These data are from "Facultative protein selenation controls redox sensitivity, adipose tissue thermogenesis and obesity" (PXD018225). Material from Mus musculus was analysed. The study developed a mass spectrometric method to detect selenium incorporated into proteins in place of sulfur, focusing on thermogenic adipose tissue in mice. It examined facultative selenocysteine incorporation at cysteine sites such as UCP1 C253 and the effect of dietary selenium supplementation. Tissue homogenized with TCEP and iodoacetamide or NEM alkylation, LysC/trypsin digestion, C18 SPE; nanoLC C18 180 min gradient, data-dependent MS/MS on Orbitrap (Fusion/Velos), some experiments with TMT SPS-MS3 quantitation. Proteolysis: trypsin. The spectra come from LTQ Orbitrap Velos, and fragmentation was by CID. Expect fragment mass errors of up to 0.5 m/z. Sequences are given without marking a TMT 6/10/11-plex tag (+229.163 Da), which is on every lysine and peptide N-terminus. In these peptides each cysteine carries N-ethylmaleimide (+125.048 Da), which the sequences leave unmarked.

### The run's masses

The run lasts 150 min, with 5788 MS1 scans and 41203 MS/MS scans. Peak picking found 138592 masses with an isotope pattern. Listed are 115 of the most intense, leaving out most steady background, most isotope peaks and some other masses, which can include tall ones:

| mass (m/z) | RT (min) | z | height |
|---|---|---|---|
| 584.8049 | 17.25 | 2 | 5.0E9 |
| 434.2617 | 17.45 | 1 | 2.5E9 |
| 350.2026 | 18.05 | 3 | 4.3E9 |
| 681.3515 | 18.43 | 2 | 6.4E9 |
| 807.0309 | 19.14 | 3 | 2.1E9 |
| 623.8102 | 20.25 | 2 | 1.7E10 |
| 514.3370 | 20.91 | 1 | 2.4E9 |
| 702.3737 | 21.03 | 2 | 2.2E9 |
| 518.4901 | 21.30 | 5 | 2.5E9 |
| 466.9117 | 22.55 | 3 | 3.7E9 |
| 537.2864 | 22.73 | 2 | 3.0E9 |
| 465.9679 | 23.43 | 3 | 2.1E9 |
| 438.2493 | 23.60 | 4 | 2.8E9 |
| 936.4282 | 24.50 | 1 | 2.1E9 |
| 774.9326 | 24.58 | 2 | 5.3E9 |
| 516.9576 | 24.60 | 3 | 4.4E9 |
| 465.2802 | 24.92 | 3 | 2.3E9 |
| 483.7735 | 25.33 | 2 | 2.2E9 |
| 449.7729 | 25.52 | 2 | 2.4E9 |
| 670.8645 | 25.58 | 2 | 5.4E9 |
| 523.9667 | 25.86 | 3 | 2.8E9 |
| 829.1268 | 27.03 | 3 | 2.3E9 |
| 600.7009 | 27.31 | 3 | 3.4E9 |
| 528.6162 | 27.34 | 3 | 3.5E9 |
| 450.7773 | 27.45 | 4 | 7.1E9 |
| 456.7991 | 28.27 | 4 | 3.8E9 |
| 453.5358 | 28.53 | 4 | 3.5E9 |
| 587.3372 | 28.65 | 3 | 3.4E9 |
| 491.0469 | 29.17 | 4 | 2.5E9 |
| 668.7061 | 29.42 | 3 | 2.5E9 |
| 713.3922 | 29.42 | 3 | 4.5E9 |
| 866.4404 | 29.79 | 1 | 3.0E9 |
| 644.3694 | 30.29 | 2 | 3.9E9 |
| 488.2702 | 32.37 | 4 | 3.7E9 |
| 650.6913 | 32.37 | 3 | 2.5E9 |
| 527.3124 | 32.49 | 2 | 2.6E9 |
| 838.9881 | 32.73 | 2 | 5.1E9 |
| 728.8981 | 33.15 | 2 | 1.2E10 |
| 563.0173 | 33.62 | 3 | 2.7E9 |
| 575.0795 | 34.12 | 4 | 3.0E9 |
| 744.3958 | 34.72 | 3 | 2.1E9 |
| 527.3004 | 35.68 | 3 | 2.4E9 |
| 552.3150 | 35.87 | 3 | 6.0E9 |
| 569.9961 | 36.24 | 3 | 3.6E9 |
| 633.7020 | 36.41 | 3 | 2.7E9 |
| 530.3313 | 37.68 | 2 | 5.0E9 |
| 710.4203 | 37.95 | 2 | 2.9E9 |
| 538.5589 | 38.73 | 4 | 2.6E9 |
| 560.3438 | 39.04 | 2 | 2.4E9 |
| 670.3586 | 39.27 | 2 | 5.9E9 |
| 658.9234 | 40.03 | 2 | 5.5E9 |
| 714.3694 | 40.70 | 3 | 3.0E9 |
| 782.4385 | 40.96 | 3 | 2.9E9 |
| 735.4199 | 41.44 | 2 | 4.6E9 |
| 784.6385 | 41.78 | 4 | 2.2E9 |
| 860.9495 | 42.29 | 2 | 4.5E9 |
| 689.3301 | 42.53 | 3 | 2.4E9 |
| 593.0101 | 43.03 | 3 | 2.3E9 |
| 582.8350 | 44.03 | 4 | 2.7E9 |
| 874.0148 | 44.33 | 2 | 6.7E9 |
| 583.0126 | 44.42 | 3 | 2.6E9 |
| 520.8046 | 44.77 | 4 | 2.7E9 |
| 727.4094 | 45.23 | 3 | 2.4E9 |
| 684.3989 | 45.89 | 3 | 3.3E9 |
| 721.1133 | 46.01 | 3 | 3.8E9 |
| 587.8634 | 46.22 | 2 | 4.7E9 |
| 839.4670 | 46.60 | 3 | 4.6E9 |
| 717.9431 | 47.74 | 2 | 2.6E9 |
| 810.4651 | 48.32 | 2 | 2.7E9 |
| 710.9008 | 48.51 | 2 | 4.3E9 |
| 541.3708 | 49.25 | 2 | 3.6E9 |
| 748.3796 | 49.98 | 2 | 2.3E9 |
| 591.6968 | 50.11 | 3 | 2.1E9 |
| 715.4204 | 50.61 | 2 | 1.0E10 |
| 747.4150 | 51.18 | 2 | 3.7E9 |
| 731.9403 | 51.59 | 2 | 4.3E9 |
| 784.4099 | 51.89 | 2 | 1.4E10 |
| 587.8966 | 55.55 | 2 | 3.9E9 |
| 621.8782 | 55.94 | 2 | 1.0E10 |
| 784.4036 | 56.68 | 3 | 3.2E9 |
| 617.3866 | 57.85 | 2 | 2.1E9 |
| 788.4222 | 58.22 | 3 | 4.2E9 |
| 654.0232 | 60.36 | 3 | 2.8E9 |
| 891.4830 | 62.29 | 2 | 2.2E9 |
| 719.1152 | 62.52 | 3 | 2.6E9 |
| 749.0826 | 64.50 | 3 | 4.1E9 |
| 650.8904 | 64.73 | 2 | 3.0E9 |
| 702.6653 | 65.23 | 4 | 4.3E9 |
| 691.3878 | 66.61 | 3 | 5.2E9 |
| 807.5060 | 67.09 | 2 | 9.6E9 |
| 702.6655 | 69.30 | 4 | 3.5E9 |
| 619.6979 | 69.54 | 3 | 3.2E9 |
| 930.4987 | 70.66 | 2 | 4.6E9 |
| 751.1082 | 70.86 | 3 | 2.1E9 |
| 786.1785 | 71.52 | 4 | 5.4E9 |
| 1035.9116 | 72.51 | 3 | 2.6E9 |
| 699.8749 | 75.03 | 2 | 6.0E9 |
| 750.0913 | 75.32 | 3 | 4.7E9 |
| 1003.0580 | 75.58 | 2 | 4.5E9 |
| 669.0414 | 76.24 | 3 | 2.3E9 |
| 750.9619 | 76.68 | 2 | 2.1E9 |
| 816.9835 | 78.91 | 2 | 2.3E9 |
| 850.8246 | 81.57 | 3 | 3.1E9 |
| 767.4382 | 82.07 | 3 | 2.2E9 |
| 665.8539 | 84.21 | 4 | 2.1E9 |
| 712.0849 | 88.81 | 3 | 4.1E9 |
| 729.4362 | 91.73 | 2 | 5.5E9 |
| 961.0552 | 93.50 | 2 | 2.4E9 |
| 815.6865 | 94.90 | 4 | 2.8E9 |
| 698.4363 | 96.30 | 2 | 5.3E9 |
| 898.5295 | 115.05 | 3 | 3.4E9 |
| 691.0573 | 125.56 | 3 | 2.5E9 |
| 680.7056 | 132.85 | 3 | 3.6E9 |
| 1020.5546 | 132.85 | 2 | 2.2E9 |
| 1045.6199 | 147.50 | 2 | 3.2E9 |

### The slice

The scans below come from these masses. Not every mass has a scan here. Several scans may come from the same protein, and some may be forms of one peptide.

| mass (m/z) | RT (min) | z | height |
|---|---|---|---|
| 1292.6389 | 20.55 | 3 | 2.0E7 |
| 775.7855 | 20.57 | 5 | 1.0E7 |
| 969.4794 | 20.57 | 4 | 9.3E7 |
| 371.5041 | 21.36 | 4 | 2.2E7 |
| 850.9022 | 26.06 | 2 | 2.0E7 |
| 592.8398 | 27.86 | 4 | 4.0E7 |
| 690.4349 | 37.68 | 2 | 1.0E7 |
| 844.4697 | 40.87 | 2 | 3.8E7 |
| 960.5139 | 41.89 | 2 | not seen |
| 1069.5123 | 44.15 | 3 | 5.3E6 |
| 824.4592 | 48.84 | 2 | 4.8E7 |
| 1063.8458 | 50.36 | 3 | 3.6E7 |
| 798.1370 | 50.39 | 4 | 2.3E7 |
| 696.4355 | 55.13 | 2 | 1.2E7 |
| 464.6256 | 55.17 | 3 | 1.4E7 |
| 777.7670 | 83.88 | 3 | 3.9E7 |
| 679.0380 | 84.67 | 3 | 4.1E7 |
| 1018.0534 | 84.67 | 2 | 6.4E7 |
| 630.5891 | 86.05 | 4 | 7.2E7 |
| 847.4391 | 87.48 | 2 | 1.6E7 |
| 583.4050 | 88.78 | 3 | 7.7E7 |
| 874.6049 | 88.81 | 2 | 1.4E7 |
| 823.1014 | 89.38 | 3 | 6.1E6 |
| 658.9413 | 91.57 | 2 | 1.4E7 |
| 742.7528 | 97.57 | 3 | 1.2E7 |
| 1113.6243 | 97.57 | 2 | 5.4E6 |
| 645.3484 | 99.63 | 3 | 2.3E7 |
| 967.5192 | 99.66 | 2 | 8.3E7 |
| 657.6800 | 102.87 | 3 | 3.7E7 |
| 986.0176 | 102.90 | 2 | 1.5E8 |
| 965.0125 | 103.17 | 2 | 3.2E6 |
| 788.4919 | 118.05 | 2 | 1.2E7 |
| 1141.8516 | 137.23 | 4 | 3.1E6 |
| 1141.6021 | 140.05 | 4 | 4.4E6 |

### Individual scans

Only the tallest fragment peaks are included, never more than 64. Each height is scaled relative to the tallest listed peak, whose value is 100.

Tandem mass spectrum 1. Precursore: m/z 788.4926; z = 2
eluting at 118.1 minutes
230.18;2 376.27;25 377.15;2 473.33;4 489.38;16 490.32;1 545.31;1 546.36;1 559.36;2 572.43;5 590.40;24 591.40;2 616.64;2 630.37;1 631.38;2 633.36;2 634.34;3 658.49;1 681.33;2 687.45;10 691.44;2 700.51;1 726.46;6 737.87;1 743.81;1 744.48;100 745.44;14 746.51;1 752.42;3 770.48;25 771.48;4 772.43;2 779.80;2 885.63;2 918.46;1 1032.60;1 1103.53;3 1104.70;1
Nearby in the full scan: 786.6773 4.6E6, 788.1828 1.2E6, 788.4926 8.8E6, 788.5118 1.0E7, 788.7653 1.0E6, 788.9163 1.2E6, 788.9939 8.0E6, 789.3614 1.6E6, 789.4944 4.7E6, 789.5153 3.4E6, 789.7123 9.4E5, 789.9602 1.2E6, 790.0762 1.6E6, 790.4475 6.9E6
Match: MALLNIFAPK
Posterior probability: 90%
From: HECT domain E3 ubiquitin protein ligase 4 (Hectd4, E9Q2E4)
Fragment annotation:
376.27 y1
473.33 y2
691.44 y4
1032.60 b7
1103.53 b8
744.48 a5
377.15 y1 isotope
1104.70 b8 isotope

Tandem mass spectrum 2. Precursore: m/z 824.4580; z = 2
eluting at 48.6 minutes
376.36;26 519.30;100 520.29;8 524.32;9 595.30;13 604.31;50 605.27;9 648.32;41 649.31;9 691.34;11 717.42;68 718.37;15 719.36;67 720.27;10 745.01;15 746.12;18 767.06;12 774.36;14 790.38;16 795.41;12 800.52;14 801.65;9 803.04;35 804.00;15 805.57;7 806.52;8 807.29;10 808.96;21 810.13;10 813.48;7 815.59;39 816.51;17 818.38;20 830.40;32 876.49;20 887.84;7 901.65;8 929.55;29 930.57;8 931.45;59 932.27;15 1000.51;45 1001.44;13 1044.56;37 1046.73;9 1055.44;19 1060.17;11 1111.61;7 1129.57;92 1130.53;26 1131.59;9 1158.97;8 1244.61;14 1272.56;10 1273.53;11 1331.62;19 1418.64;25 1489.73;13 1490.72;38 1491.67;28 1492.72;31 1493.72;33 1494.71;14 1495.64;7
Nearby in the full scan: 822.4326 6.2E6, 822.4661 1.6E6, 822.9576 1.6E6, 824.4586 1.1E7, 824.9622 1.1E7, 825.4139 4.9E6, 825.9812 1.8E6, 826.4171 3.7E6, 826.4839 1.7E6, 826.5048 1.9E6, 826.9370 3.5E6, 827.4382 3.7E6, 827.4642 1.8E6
Match: SSDEAVILCK
Posterior probability: 99%
From: 26S proteasome non-ATPase regulatory subunit 13 (Psmd13, Q9WVJ2)
Fragment annotation:
604.31 y2
717.42 y3
830.40 y4
929.55 y5
1000.51 y6
1129.57 y7
1244.61 y8
1331.62 y9
519.30 b3
648.32 b4
719.36 b5
818.38 b6
931.45 b7
1044.56 b8
1272.56 b9
813.48 y4-NH3
1111.61 y7-H2O
691.34 a5
790.38 a6
376.36 y1 or a2
815.59 p-H2O++
520.29 b3 isotope
605.27 y2 isotope
649.31 b4 isotope
718.37 y3 isotope
720.27 b5 isotope
930.57 y5 isotope
932.27 b7 isotope
1001.44 y6 isotope
1130.53 y7 isotope

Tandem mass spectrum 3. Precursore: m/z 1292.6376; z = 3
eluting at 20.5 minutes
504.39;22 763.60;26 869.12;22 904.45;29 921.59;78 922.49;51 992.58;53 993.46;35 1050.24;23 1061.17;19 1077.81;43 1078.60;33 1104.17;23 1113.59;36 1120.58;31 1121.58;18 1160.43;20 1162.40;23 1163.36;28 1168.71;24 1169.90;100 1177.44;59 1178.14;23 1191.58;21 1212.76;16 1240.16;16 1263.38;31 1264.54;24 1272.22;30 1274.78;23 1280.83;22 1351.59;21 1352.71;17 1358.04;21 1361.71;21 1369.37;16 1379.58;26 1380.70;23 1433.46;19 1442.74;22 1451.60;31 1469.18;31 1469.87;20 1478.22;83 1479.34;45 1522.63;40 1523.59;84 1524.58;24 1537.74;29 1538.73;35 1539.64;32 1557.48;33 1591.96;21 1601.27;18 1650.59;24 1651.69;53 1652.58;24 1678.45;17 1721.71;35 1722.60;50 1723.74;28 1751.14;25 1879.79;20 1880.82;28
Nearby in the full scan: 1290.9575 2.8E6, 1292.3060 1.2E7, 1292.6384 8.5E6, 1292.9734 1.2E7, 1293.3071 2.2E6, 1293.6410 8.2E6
Match: GETSATQEETSTAQAGTSTAQ[+0.9840]AGTSTAQAGTSTAQK
Posterior probability: 40%
Close rivals: GETSATQEETSTAQ[+0.9840]AGTSTAQAGTSTAQAGTSTAQK [15%]; GETSATQ[+0.9840]EETSTAQAGTSTAQAGTSTAQAGTSTAQK [10%]; GETSATQEETSTAQAGTSTAQAGTSTAQAGTSTAQK at M+1 [10%]
From: Interferon-activable protein 211 (Ifi211, P0DOV1), if the peptide is right
Fragment annotation (first sequence):
504.39 y2
921.59 y7
992.58 y8
1120.58 y9
1191.58 y10
1379.58 y12
1537.74 y14
1077.81 y21++
1113.59 y22++
1177.44 y23++
1358.04 y27++
904.45 b7
1162.40 b9
1451.60 b12
1522.63 b13
1650.59 b14
1721.71 b15
1879.79 b17
1169.90 b22++
1442.74 b28++
1478.22 b29++
1557.48 b31++
1651.69 b33++
1751.14 b35++
1361.71 y12-H2O
1168.71 y23-H2O++
1061.17 b20-H2O++
1240.16 b24-H2O++
1469.18 b29-H2O++
1263.38 y25++ or b10
922.49 y7 isotope
993.46 y8 isotope
1121.58 y9 isotope
1380.70 y12 isotope
1880.82 b17 isotope

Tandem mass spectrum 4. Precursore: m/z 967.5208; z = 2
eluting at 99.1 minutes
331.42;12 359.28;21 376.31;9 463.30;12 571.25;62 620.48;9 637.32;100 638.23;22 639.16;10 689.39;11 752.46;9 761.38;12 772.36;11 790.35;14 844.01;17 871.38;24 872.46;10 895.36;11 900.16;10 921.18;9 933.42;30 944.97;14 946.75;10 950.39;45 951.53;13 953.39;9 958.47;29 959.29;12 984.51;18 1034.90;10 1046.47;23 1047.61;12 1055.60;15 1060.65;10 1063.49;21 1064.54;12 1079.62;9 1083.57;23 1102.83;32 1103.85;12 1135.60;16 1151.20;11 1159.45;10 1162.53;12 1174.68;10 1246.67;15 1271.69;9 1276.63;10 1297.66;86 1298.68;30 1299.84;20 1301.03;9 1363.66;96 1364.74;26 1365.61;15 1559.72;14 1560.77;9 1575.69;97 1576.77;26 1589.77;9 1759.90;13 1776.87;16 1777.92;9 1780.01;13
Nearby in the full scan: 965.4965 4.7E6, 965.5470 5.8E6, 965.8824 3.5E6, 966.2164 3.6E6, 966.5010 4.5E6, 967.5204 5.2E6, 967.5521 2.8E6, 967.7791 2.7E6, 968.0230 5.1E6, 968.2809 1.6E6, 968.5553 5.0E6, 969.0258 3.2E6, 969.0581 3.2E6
Match: EPDSNVIVVDWLYR
Posterior probability: 99%
From: Lipoprotein lipase (Lpl, P11152)
Fragment annotation:
637.32 y4
752.46 y5
950.39 y7
1063.49 y8
1162.53 y9
1276.63 y10
1363.66 y11
1575.69 y13
359.28 b1
571.25 b3
772.36 b5
871.38 b6
984.51 b7
1083.57 b8
1297.66 b10
1759.90 b13
933.42 y7-NH3
1055.60 a8
958.47 p-H2O++
638.23 y4 isotope
872.46 b6 isotope
951.53 y7 isotope
1064.54 y8 isotope
1298.68 b10 isotope
1364.74 y11 isotope
1576.77 y13 isotope

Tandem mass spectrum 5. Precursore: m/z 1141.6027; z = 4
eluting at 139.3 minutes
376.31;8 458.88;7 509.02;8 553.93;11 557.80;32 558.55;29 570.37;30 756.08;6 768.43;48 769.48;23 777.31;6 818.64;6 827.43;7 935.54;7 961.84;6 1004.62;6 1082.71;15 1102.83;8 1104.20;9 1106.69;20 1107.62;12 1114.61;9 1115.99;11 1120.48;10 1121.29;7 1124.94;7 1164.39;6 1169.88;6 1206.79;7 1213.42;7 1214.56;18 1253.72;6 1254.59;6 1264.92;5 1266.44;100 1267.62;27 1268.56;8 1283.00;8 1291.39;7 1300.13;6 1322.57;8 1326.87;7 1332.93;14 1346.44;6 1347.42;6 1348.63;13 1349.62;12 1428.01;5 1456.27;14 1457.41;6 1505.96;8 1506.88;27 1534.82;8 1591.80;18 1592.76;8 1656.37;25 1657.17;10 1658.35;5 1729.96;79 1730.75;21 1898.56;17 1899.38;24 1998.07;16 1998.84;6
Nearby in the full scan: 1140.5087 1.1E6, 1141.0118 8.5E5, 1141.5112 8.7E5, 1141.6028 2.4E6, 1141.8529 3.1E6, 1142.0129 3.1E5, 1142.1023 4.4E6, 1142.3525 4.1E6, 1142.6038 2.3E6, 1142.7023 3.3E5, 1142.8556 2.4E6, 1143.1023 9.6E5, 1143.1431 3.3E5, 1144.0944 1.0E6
Match: KAEEVVPPAMYQFSQYVCQQTGLEM[+15.9949]PQLPTPPK
Posterior probability: 99%
From: MICOS complex subunit MIC13 (Micos13, Q8R404)
Fragment annotation:
376.31 y1
570.37 y3
768.43 y5
1106.69 y8
553.93 y8++
1253.72 y9
827.43 y13++
1264.92 y19++
458.88 b4++
1114.61 b6
557.80 b6++
756.08 b10++
1082.71 b15++
1164.39 b16++
1591.80 b23++
1898.56 b28++
1107.62 y8 isotope

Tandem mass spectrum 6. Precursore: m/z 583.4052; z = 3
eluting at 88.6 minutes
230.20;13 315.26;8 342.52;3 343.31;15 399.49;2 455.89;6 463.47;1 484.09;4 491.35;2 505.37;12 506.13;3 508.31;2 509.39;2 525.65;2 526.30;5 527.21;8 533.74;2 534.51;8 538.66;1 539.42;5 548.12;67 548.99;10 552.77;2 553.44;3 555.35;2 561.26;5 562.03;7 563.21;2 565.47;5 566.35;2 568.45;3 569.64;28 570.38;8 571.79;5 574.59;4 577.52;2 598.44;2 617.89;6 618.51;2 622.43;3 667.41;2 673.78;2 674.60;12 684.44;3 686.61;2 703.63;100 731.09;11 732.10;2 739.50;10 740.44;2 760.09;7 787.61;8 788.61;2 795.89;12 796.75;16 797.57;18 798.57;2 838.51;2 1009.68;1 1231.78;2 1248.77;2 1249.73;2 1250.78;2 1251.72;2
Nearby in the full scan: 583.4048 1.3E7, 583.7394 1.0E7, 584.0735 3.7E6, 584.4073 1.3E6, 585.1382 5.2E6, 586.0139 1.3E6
Match: IPIKVPQLILR
Posterior probability: 99%
From: Cytochrome P450 4B1 (Cyp4b1, Q64462)
Fragment annotation:
739.50 y6
838.51 y7
598.44 y8++
703.63 y10++
343.31 b1
553.44 b3
455.89 b4++
1009.68 b5
505.37 b5++
617.89 b7++
674.60 b8++
731.09 b9++
787.61 b10++
315.26 a1
740.44 y6 isotope

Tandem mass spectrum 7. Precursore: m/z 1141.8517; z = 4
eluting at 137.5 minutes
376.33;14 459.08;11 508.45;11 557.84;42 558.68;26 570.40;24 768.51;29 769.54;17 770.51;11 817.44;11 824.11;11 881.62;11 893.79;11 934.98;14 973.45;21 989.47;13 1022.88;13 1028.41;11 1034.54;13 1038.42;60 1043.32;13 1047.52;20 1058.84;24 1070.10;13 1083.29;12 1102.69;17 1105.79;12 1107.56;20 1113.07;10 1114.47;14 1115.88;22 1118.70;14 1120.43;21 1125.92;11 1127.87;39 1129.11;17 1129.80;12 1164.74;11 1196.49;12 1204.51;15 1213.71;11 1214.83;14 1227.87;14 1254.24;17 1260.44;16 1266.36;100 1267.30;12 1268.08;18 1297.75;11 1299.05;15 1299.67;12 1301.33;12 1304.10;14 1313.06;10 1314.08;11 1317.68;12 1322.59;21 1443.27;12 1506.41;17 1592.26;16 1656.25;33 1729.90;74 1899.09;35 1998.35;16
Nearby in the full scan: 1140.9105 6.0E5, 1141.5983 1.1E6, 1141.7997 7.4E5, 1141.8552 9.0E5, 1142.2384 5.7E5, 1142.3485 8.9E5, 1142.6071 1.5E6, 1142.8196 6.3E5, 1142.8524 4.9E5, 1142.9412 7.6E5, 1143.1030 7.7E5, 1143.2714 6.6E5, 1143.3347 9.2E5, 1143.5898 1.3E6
Match: KAEEVVPPAMYQFSQYVCQQTGLEM[+15.9949]PQLPTPPK at M+1
Posterior probability: 25%
Close rivals: KAEEVVPPAMYQFSQYVCQQTGLEM[+15.9949]PQ[+0.9840]LPTPPK [15%]; KAEEVVPPAMYQ[+0.9840]FSQYVCQQTGLEM[+15.9949]PQLPTPPK [15%]; KAEEVVPPAMYQFSQ[+0.9840]YVCQQTGLEM[+15.9949]PQLPTPPK [10%]
From: MICOS complex subunit MIC13 (Micos13, Q8R404), if the peptide is right
Fragment annotation (first sequence):
376.33 y1
570.40 y3
768.51 y5
881.62 y6
459.08 b4++
508.45 b5++
557.84 b6++
1213.71 b17++
1506.41 b21++
1656.25 b24++

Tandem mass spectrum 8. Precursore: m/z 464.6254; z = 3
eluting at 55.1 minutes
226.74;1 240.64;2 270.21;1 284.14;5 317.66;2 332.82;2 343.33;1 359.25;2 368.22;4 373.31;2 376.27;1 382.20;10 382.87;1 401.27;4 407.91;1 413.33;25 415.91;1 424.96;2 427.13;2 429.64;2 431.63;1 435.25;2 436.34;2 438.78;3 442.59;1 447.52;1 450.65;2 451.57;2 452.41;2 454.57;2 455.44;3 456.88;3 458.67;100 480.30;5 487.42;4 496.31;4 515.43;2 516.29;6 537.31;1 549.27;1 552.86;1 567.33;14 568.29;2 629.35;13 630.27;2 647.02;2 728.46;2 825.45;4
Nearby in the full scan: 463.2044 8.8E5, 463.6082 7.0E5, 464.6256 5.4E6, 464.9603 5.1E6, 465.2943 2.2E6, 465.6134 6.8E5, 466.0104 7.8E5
Match: LHSPVIDLLR
Posterior probability: 99%
From: a variant or close relative of Cytochrome P450 CYP4F13 (Cyp4f13, Q99N19)
Fragment annotation:
401.27 y3
516.29 y4
629.35 y5
728.46 y6
825.45 y7
413.33 y7++
456.88 y8++
480.30 b2
567.33 b3
284.14 b3++
382.20 b5++
438.78 b6++
496.31 b7++
373.31 b5-H2O++
487.42 b7-H2O++
458.67 p-H2O+++
568.29 b3 isotope
630.27 y5 isotope

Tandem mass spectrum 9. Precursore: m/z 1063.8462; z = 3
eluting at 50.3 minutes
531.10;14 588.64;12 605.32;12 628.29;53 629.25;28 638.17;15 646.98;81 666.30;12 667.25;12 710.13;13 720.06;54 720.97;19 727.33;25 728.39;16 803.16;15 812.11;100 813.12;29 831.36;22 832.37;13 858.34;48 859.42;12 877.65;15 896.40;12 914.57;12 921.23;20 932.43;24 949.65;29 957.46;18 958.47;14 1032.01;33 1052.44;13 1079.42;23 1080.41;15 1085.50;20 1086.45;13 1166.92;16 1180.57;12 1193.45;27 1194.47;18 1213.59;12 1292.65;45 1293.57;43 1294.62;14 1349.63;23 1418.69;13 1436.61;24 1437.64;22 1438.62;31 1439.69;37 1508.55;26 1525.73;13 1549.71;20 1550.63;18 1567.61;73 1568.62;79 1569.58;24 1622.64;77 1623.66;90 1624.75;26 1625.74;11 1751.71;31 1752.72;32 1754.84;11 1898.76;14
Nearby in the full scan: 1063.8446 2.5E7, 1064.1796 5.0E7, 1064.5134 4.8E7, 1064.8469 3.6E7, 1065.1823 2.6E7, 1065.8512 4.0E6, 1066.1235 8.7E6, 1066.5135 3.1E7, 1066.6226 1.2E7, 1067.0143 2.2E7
Match: SGSSGPETFNVGSMPSPQQQVMVGQMHR
Posterior probability: 99%
From: Talin-2 (Tln2, Q71LX4)
Fragment annotation:
628.29 y5
727.33 y6
858.34 y7
957.46 y8
1085.50 y9
1213.59 y10
1438.62 y12
720.06 y12++
1525.73 y13
1622.64 y14
812.11 y14++
877.65 y15++
921.23 y16++
949.65 y17++
605.32 b5
831.36 b7
932.43 b8
1079.42 b9
1193.45 b10
1292.65 b11
646.98 b11++
1349.63 b12
1436.61 b13
1567.61 b14
1751.71 b16
1166.92 b21++
1439.69 b26++
1418.69 b13-H2O
1508.55 b27++ or y13-NH3
629.25 y5 isotope
728.39 y6 isotope
832.37 b7 isotope
859.42 y7 isotope
958.47 y8 isotope
1080.41 b9 isotope
1086.45 y9 isotope
1194.47 b10 isotope
1293.57 b11 isotope
1437.64 b13 isotope
1568.62 b14 isotope
1623.66 y14 isotope
1752.72 b16 isotope

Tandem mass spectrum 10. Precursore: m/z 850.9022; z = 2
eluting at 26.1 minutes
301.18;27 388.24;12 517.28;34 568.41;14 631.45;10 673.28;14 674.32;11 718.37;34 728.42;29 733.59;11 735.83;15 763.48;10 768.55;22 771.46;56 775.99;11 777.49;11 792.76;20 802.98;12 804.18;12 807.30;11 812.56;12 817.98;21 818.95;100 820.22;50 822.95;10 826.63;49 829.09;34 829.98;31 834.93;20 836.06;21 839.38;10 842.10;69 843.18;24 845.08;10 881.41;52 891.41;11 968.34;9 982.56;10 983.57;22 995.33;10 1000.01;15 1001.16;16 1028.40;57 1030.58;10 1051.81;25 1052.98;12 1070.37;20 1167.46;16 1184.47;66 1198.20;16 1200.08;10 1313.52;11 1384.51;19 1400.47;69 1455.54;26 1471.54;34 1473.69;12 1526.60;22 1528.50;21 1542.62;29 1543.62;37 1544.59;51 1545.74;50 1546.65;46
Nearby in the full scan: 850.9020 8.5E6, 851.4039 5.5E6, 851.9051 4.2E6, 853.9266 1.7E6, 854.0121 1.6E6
Match: ASENSYFCQAAR
Posterior probability: 99%
From: HECT domain E3 ubiquitin protein ligase 4 (Hectd4, E9Q2E4)
Fragment annotation:
673.28 y5
820.22 y6
1070.37 y8
1184.47 y9
1313.52 y10
1400.47 y11
301.18 b1
388.24 b2
517.28 b3
718.37 b5
881.41 b6
1028.40 b7
1384.51 b9
1455.54 b10
1526.60 b11
1167.46 y9-NH3
842.10 p-H2O++

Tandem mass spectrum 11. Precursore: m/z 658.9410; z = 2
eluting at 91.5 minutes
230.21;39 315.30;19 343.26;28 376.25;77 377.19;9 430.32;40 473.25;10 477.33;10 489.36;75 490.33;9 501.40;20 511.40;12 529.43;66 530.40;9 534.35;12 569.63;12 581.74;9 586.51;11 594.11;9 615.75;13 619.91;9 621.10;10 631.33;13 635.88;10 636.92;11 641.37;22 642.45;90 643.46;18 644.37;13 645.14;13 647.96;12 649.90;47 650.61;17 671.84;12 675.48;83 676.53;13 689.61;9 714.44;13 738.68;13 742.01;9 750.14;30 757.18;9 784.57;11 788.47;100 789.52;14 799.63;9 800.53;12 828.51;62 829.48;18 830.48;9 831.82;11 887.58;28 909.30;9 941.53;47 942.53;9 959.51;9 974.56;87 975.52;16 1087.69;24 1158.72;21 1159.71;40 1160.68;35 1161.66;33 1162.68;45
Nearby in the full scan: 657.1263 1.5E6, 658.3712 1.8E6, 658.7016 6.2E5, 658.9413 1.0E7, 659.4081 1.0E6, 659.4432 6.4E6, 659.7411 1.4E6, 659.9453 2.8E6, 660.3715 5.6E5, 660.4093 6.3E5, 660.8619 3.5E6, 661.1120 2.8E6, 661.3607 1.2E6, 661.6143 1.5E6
Match: LSVLWLK
Posterior probability: 99%
From: E3 ubiquitin-protein ligase listerin (Ltn1, Q6A009)
Fragment annotation:
376.25 y1
489.36 y2
675.48 y3
788.47 y4
887.58 y5
974.56 y6
343.26 b1
430.32 b2
529.43 b3
642.45 b4
828.51 b5
941.53 b6
511.40 b3-H2O
315.30 a1
501.40 a3
800.53 a5
649.90 p-H2O++
377.19 y1 isotope
490.33 y2 isotope
530.40 b3 isotope
643.46 b4 isotope
676.53 y3 isotope
789.52 y4 isotope
829.48 b5 isotope
942.53 b6 isotope
975.52 y6 isotope

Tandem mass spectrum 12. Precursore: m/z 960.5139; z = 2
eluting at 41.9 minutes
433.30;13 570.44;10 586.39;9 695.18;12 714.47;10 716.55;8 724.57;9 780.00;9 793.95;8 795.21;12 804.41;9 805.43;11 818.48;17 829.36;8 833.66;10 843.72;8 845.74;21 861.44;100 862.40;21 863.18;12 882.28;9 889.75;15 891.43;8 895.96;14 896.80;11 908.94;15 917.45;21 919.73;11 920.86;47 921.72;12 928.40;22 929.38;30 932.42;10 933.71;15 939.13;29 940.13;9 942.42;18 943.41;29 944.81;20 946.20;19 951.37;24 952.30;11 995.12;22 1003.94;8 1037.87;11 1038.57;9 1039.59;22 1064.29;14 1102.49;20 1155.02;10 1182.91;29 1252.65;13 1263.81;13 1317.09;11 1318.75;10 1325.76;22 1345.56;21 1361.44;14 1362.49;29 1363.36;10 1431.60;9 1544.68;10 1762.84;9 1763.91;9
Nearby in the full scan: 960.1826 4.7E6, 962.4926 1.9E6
Match: ACQAATSDSELLK
Posterior probability: 90%
From: Talin-2 (Tln2, Q71LX4)
Fragment annotation:
818.48 y5
933.71 y6
1263.81 y10
1102.49 b8
1318.75 b10
1431.60 b11
1544.68 b12
714.47 y4-NH3
882.28 b6-H2O
951.37 p-H2O++

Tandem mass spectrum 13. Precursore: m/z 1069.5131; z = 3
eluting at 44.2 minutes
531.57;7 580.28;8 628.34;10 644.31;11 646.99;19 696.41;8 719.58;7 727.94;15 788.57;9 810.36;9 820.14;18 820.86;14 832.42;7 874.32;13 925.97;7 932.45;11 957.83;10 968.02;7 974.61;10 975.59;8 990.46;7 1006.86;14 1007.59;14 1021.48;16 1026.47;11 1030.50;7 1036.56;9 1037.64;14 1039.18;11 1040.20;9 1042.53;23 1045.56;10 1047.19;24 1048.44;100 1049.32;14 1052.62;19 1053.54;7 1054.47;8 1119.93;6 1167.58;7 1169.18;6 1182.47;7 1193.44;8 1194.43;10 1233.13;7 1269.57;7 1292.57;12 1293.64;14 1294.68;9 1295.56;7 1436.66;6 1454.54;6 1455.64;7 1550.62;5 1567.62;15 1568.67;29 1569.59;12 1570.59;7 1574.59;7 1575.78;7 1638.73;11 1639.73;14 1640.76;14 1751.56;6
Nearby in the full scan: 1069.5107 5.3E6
Match: SGSSGPETFNVGSMPSPQQQVM[+15.9949]VGQMHR at M+1
Posterior probability: 45%
Close rivals: SGSSGPETFNVGSMPSPQQQVMVGQM[+15.9949]HR at M+1 [45%]
Localization is not certain.
From: Talin-2 (Tln2, Q71LX4)
Fragment annotation (first sequence):
628.34 y5
874.32 y7
1454.54 y12
727.94 y12++
1638.73 y14
820.14 y14++
1006.86 y18++
932.45 b8
1193.44 b10
1292.57 b11
646.99 b11++
1567.62 b14
1550.62 b14-NH3
957.83 y17++ or y27-H2O+++

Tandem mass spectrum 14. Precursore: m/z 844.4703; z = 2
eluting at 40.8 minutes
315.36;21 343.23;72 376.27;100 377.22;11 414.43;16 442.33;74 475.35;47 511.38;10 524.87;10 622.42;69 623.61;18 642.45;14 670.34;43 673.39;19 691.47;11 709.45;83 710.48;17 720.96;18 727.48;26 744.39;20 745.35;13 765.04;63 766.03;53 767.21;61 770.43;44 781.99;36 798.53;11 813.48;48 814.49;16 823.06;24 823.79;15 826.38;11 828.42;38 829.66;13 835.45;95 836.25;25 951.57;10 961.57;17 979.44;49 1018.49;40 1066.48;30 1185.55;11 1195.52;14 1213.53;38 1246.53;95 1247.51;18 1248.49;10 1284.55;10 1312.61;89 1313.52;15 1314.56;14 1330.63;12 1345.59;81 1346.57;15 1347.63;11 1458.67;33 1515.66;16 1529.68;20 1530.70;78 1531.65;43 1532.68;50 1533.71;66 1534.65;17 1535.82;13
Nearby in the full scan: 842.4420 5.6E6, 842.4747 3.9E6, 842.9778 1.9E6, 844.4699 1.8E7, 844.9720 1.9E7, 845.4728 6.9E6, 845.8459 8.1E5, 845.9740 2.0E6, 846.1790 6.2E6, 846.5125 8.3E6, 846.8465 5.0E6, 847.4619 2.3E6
Match: LVCGDHSFVK
Posterior probability: 99%
From: Interferon-activable protein 211 (Ifi211, P0DOV1) (or a close relative)
Fragment annotation:
376.27 y1
475.35 y2
622.42 y3
709.45 y4
961.57 y6
1018.49 y7
1246.53 y8
1345.59 y9
673.39 y9++
343.23 b1
442.33 b2
670.34 b3
727.48 b4
979.44 b6
1066.48 b7
1213.53 b8
1312.61 b9
691.47 y4-H2O
1195.52 b8-H2O
315.36 a1
414.43 a2
642.45 a3
1185.55 a8
835.45 p-H2O++
377.22 y1 isotope
623.61 y3 isotope
710.48 y4 isotope
1247.51 y8 isotope
1313.52 b9 isotope
1346.57 y9 isotope

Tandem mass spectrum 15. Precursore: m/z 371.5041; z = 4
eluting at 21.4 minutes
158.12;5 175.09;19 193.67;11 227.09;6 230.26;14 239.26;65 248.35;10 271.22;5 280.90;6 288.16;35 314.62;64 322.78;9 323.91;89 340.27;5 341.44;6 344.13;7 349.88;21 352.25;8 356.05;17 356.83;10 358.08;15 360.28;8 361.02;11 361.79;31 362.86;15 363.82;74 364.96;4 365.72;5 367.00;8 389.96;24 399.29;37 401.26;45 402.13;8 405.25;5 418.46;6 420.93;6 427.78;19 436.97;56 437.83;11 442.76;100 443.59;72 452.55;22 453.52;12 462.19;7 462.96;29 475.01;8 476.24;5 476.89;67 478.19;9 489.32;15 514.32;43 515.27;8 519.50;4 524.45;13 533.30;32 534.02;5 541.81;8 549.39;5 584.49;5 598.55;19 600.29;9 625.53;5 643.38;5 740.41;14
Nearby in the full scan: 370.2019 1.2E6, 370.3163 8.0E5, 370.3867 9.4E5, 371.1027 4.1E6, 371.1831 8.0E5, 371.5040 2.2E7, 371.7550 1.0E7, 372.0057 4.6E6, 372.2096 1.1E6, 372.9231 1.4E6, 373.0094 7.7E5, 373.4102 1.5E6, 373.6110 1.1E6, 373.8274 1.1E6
Match: RKPELILR
Posterior probability: 65%
Close rivals: RKPEIILR [35%]
The I/L forms fit the peaks equally well.
From: Cytochrome P450 CYP4F13 (Cyp4f13, Q99N19)
Fragment annotation (first sequence):
175.09 y1
288.16 y2
401.26 y3
514.32 y4
643.38 y5
740.41 y6
549.39 y7++
193.67 b1++
420.93 b3++
323.91 b4+++
541.81 b5++
598.55 b6++
399.29 b6+++
436.97 b7+++
158.12 y1-NH3
271.22 y2-NH3
361.79 b5+++ or y6-H2O++
402.13 y3 isotope
515.27 y4 isotope

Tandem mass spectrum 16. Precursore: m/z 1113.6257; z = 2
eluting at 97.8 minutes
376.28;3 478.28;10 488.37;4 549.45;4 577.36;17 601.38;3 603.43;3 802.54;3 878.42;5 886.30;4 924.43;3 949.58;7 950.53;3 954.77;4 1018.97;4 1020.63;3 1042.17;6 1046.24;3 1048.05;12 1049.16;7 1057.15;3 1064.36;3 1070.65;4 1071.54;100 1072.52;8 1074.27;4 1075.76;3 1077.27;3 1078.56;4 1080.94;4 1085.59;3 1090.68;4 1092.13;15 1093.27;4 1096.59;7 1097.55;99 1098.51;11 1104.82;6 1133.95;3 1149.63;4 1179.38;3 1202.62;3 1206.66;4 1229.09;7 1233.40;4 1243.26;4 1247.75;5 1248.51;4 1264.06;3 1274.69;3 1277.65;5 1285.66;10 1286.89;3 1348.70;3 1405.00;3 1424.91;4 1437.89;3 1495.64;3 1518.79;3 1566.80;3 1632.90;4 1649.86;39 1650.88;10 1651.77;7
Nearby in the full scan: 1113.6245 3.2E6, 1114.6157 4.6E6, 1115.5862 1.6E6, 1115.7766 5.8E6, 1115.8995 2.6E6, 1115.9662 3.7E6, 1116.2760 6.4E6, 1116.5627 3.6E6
Match: TFVPQFQEAAFANGKL
Posterior probability: 99%
From: BRISC and BRCA1-A complex member 2 (Babam2, Q8K3W0)
Fragment annotation:
878.42 y6
1020.63 y8
1149.63 y9
1424.91 y11
1649.86 y13
478.28 b2
577.36 b3
802.54 b5
1206.66 b8
1348.70 b10
1495.64 b11
1566.80 b12
1048.05 b15++
1632.90 y13-NH3
549.45 a3
1650.88 y13 isotope

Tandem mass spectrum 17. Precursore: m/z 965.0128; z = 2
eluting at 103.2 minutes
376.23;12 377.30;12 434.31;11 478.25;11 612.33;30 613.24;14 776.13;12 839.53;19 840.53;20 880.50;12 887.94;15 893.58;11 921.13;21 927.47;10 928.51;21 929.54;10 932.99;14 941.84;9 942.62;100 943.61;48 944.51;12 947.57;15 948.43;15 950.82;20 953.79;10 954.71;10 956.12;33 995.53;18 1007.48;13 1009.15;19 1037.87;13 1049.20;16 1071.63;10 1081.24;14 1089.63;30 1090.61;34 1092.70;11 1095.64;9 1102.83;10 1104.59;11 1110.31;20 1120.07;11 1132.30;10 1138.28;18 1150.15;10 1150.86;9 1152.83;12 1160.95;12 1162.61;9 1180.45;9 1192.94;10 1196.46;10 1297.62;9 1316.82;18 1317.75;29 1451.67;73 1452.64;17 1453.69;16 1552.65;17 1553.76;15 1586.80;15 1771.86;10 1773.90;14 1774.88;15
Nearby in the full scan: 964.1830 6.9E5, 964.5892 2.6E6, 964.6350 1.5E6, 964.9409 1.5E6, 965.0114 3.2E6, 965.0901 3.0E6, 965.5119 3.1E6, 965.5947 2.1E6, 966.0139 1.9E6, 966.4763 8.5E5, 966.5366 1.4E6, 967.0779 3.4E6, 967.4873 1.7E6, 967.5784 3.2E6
Match: FTPGTFTNQIQ[+0.9840]AAFR
Posterior probability: 75%
Close rivals: FTPGTFTNQ[+0.9840]IQAAFR [15%]
Localization is not certain.
From: Small ribosomal subunit protein uS2 (Rpsa, P14206)
Fragment annotation (first sequence):
948.43 y8
1196.46 y10
1297.62 y11
1451.67 y13
1552.65 y14
478.25 b2
880.50 b6
1095.64 b8
956.12 p-H2O++
1452.64 y13 isotope
1553.76 y14 isotope

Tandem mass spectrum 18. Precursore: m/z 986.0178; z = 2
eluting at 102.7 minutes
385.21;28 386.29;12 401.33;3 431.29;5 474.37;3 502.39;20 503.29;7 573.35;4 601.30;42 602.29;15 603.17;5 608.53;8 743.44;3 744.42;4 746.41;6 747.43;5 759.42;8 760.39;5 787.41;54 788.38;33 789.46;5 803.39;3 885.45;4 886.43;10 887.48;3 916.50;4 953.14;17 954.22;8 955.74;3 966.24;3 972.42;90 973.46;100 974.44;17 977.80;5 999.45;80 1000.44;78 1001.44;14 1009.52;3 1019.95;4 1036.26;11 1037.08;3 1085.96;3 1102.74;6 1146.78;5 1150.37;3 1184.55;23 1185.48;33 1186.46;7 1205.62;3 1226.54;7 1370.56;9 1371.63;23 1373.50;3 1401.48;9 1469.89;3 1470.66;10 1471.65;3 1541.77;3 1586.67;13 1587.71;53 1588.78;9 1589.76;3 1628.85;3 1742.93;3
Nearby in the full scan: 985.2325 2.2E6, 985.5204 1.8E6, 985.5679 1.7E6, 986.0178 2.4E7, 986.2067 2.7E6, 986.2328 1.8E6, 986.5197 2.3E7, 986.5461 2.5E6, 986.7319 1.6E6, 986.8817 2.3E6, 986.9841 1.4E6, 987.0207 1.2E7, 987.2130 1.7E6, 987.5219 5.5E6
Match: NSAVWPDPEVFDPLR
Posterior probability: 99%
From: Cytochrome P450 4B1 (Cyp4b1, Q64462)
Fragment annotation:
385.21 y3
746.41 y6
972.42 y8
1184.55 y10
1370.56 y11
431.29 b2
502.39 b3
601.30 b4
787.41 b5
999.45 b7
1471.65 b11
1586.67 b12
474.37 a3
573.35 a4
759.42 a5
503.29 b3 isotope
602.29 b4 isotope
788.38 b5 isotope

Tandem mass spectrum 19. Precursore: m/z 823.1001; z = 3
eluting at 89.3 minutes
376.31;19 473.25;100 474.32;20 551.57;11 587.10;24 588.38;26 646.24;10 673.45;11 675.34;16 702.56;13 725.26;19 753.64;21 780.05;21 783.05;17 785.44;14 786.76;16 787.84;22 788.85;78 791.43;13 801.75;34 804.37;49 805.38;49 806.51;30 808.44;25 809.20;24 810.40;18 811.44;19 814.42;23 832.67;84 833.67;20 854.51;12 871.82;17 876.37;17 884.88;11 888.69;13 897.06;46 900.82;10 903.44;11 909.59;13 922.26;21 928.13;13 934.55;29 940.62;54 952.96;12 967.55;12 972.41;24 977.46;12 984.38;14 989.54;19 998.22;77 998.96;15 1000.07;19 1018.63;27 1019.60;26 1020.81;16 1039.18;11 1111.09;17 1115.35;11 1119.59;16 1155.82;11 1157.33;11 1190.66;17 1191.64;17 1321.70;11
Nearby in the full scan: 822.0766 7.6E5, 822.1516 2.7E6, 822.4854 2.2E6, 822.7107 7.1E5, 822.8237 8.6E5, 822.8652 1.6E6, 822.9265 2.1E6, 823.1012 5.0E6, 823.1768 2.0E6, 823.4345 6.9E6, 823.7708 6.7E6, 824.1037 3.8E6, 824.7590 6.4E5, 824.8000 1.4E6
Match: VVGGFDTLTAMENVESDPK
Posterior probability: 99%
From: RING-type E3 ubiquitin-protein ligase PPIL2 (Ppil2, Q9D787)
Fragment annotation:
376.31 y1
473.25 y2
588.38 y3
675.34 y4
903.44 y6
725.26 y11++
1018.63 b8
1119.59 b9
1190.66 b10
1321.70 b11
783.05 b13++
897.06 b15++
940.62 b16++
998.22 b17++
804.37 y5 or b6
832.67 y13++ or b14++
474.32 y2 isotope

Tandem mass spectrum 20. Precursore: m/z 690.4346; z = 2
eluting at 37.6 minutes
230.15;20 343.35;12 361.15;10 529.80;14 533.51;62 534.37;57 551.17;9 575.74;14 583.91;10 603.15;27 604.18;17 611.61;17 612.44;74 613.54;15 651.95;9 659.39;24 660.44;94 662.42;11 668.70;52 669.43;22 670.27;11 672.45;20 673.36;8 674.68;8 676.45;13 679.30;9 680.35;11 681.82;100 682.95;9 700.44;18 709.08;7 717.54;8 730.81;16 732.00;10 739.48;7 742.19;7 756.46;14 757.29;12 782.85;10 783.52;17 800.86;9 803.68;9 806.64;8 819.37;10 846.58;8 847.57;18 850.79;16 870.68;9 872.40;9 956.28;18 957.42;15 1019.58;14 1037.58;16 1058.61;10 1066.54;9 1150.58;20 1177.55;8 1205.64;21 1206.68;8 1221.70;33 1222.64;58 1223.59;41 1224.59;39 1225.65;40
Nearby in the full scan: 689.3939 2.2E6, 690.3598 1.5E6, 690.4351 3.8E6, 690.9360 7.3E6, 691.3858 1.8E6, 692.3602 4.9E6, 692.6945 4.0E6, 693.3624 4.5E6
Match: IKFPNFR
Posterior probability: 90%
From: MICOS complex subunit MIC13 (Micos13, Q8R404)
Fragment annotation:
533.51 y4
680.35 y5
1037.58 y6
343.35 b1
700.44 b2
847.57 b3
1058.61 b5
1205.64 b6
672.45 a2
681.82 p-H2O++
1206.68 b6 isotope

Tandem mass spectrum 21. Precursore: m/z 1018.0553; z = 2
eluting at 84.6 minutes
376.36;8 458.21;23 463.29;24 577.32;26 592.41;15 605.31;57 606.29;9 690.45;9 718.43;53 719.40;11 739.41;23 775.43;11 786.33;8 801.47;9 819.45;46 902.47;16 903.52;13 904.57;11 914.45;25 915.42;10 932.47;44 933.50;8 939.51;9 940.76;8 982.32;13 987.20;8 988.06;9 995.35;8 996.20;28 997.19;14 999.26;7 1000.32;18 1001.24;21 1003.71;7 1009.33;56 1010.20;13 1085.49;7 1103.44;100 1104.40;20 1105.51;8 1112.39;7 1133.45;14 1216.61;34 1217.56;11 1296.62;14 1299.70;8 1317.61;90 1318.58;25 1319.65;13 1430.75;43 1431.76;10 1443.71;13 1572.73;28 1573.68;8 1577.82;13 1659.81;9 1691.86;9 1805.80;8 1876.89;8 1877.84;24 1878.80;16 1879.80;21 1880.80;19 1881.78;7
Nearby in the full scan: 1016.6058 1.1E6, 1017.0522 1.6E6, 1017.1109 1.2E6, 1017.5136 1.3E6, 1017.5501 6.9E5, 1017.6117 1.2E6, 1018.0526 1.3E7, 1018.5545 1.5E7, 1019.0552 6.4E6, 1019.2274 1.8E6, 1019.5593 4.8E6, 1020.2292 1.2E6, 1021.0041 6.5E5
Match: NNFITISNYFESK
Posterior probability: 99%
From: Interferon-activable protein 211 (Ifi211, P0DOV1) (or a close relative)
Fragment annotation:
376.36 y1
463.29 y2
592.41 y3
739.41 y4
902.47 y5
1103.44 y7
1216.61 y8
1317.61 y9
1430.75 y10
1577.82 y11
1691.86 y12
458.21 b2
605.31 b3
718.43 b4
819.45 b5
932.47 b6
1133.45 b8
1296.62 b9
1443.71 b10
1572.73 b11
1659.81 b12
1085.49 y7-H2O
1299.70 y9-H2O
801.47 b5-H2O
914.45 b6-H2O
577.32 a3
690.45 a4
1009.33 p-H2O++
606.29 b3 isotope
719.40 b4 isotope
915.42 b6-H2O isotope
933.50 b6 isotope
1104.40 y7 isotope
1217.56 y8 isotope
1318.58 y9 isotope
1431.76 y10 isotope
1573.68 b11 isotope

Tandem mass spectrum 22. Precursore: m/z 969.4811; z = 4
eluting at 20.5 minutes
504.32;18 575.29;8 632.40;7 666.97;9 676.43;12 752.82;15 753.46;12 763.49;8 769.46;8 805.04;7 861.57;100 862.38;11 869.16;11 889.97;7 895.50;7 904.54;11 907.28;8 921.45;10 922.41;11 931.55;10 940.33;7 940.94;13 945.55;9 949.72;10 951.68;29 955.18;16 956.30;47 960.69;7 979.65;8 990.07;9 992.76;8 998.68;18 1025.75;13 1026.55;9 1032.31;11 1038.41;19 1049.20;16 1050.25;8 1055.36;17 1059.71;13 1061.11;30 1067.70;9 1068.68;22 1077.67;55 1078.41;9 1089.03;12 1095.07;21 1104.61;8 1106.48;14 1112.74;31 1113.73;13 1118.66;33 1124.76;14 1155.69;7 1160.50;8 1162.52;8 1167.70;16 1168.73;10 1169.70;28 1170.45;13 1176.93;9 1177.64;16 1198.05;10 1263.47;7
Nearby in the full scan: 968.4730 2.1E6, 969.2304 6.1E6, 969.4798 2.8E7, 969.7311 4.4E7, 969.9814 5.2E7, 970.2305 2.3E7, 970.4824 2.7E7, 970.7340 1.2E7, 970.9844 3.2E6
Match: GETSATQEETSTAQAGTSTAQAGTSTAQAGTSTAQK
Posterior probability: 99%
From: Interferon-activable protein 211 (Ifi211, P0DOV1)
Fragment annotation:
504.32 y2
575.29 y3
676.43 y4
763.49 y5
921.45 y7
769.46 y14++
805.04 y15++
869.16 y16++
955.18 y18++
998.68 y19++
1049.20 y20++
1077.67 y21++
1112.74 y22++
1162.52 b9
632.40 b10++
861.57 b15++
1169.70 b22++
1198.05 b23++
1061.11 b20-H2O++
1160.50 b22-H2O++

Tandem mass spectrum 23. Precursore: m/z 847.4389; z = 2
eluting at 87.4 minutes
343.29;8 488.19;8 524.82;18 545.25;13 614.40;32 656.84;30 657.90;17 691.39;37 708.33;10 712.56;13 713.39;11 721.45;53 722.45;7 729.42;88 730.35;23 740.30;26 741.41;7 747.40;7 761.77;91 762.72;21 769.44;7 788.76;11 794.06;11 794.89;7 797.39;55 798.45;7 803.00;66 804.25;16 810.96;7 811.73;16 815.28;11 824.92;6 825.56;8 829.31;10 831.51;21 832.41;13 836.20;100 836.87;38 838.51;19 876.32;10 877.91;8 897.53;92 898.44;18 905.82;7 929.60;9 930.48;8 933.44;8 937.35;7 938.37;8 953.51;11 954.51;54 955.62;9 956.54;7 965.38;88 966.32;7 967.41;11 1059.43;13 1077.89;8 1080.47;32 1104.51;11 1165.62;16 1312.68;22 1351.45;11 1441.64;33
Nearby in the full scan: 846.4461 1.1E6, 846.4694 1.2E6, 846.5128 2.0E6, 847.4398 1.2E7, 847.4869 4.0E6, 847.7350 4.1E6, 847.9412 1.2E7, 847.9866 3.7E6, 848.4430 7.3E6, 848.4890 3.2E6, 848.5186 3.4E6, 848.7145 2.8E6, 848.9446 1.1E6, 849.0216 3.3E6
Match: ITGLDPAGPNFEYA
Posterior probability: 99%
From: Lipoprotein lipase (Lpl, P11152)
Fragment annotation:
740.30 y6
797.39 y7
965.38 y9
1080.47 y10
1351.45 y13
343.29 b1
614.40 b4
729.42 b5
897.53 b7
954.51 b8
1165.62 b10
1312.68 b11
1441.64 b12
838.51 p-H2O++
730.35 b5 isotope
741.41 y6 isotope
898.44 b7 isotope
955.62 b8 isotope
966.32 y9 isotope

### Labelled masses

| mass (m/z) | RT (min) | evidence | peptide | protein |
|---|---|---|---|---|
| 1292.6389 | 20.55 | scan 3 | GETSATQEETSTAQAGTSTAQ[+0.9840]AGTSTAQAGTSTAQK (only a guess) | Ifi211, if the peptide is right |
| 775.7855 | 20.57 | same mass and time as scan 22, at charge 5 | GETSATQEETSTAQAGTSTAQAGTSTAQAGTSTAQK | Ifi211 |
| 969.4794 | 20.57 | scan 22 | GETSATQEETSTAQAGTSTAQAGTSTAQAGTSTAQK | Ifi211 |
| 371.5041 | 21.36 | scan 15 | RKPELILR (I or L uncertain) | Cyp4f13 |
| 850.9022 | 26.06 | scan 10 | ASENSYFCQAAR | Hectd4 |
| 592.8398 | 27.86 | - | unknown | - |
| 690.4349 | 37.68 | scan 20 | IKFPNFR | Micos13 |
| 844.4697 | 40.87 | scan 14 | LVCGDHSFVK | Ifi211 (or a close relative) |
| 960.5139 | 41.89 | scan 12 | ACQAATSDSELLK | Tln2 |
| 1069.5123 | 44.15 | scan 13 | SGSSGPETFNVGSMPSPQQQVM[+15.9949]VGQMHR at M+1 (site uncertain) | Tln2 |
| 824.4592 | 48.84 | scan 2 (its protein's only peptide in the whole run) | SSDEAVILCK | Psmd13 (rests on one peptide) |
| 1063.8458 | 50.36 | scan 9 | SGSSGPETFNVGSMPSPQQQVMVGQMHR | Tln2 |
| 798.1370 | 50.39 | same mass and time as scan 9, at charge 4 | SGSSGPETFNVGSMPSPQQQVMVGQMHR | Tln2 |
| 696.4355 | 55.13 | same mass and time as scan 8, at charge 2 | LHSPVIDLLR | a variant or close relative of Cyp4f13 |
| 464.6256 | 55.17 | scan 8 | LHSPVIDLLR | a variant or close relative of Cyp4f13 |
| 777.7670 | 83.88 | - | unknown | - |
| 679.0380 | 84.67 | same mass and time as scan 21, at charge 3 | NNFITISNYFESK | Ifi211 (or a close relative) |
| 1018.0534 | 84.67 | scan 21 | NNFITISNYFESK | Ifi211 (or a close relative) |
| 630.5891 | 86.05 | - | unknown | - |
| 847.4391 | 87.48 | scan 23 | ITGLDPAGPNFEYA | Lpl |
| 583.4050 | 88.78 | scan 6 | IPIKVPQLILR | Cyp4b1 |
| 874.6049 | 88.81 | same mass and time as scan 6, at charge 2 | IPIKVPQLILR | Cyp4b1 |
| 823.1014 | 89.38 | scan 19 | VVGGFDTLTAMENVESDPK | Ppil2 |
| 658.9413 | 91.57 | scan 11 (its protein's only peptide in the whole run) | LSVLWLK | Ltn1 (rests on one peptide) |
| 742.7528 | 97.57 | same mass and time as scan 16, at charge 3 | TFVPQFQEAAFANGKL | Babam2 |
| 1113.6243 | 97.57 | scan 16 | TFVPQFQEAAFANGKL | Babam2 |
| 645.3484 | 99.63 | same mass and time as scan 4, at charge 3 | EPDSNVIVVDWLYR | Lpl |
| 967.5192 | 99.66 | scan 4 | EPDSNVIVVDWLYR | Lpl |
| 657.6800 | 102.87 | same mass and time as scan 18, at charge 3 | NSAVWPDPEVFDPLR | Cyp4b1 |
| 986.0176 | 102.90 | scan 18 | NSAVWPDPEVFDPLR | Cyp4b1 |
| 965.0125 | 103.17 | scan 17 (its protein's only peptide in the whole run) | FTPGTFTNQIQ[+0.9840]AAFR (site uncertain) | Rpsa (rests on one peptide) |
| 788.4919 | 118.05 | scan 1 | MALLNIFAPK | Hectd4 |
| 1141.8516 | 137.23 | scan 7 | KAEEVVPPAMYQFSQYVCQQTGLEM[+15.9949]PQLPTPPK at M+1 (only a guess) | Micos13, if the peptide is right |
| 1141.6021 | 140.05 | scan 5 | KAEEVVPPAMYQFSQYVCQQTGLEM[+15.9949]PQLPTPPK | Micos13 |

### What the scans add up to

- Scans 1 and 10: 2 peptides of HECT domain E3 ubiquitin protein ligase 4 (Hectd4, E9Q2E4). These scans cover residues 2873-2882 and 4023-4034 of its 4418 residues.
- Scans 4 and 23: 2 peptides of Lipoprotein lipase (Lpl, P11152). These scans cover residues 103-116 and 179-192 of its 474 residues.
- Scans 5 and 20: 2 peptides of MICOS complex subunit MIC13 (Micos13, Q8R404). These scans cover residues 43-82 of its 119 residues. Scan 7 may belong here too.
- Scans 6 and 18: 2 peptides of Cytochrome P450 4B1 (Cyp4b1, Q64462). These scans cover residues 415-429 and 483-493 of its 511 residues.
- Scans 8 and 15: 2 peptides of Cytochrome P450 CYP4F13 (Cyp4f13, Q99N19) or of its close relatives.
- Scans 9, 12 and 13: 2 peptides of Talin-2 (Tln2, Q71LX4). These scans cover residues 459-486 and 757-769 of its 2375 residues.
- Scans 14, 21 and 22: 3 peptides of Interferon-activable protein 211 (Ifi211, P0DOV1). These scans cover residues 120-155, 280-292 and 402-411 of its 425 residues. 2 of the peptides could also come from a close relative. Scan 3 may belong here too.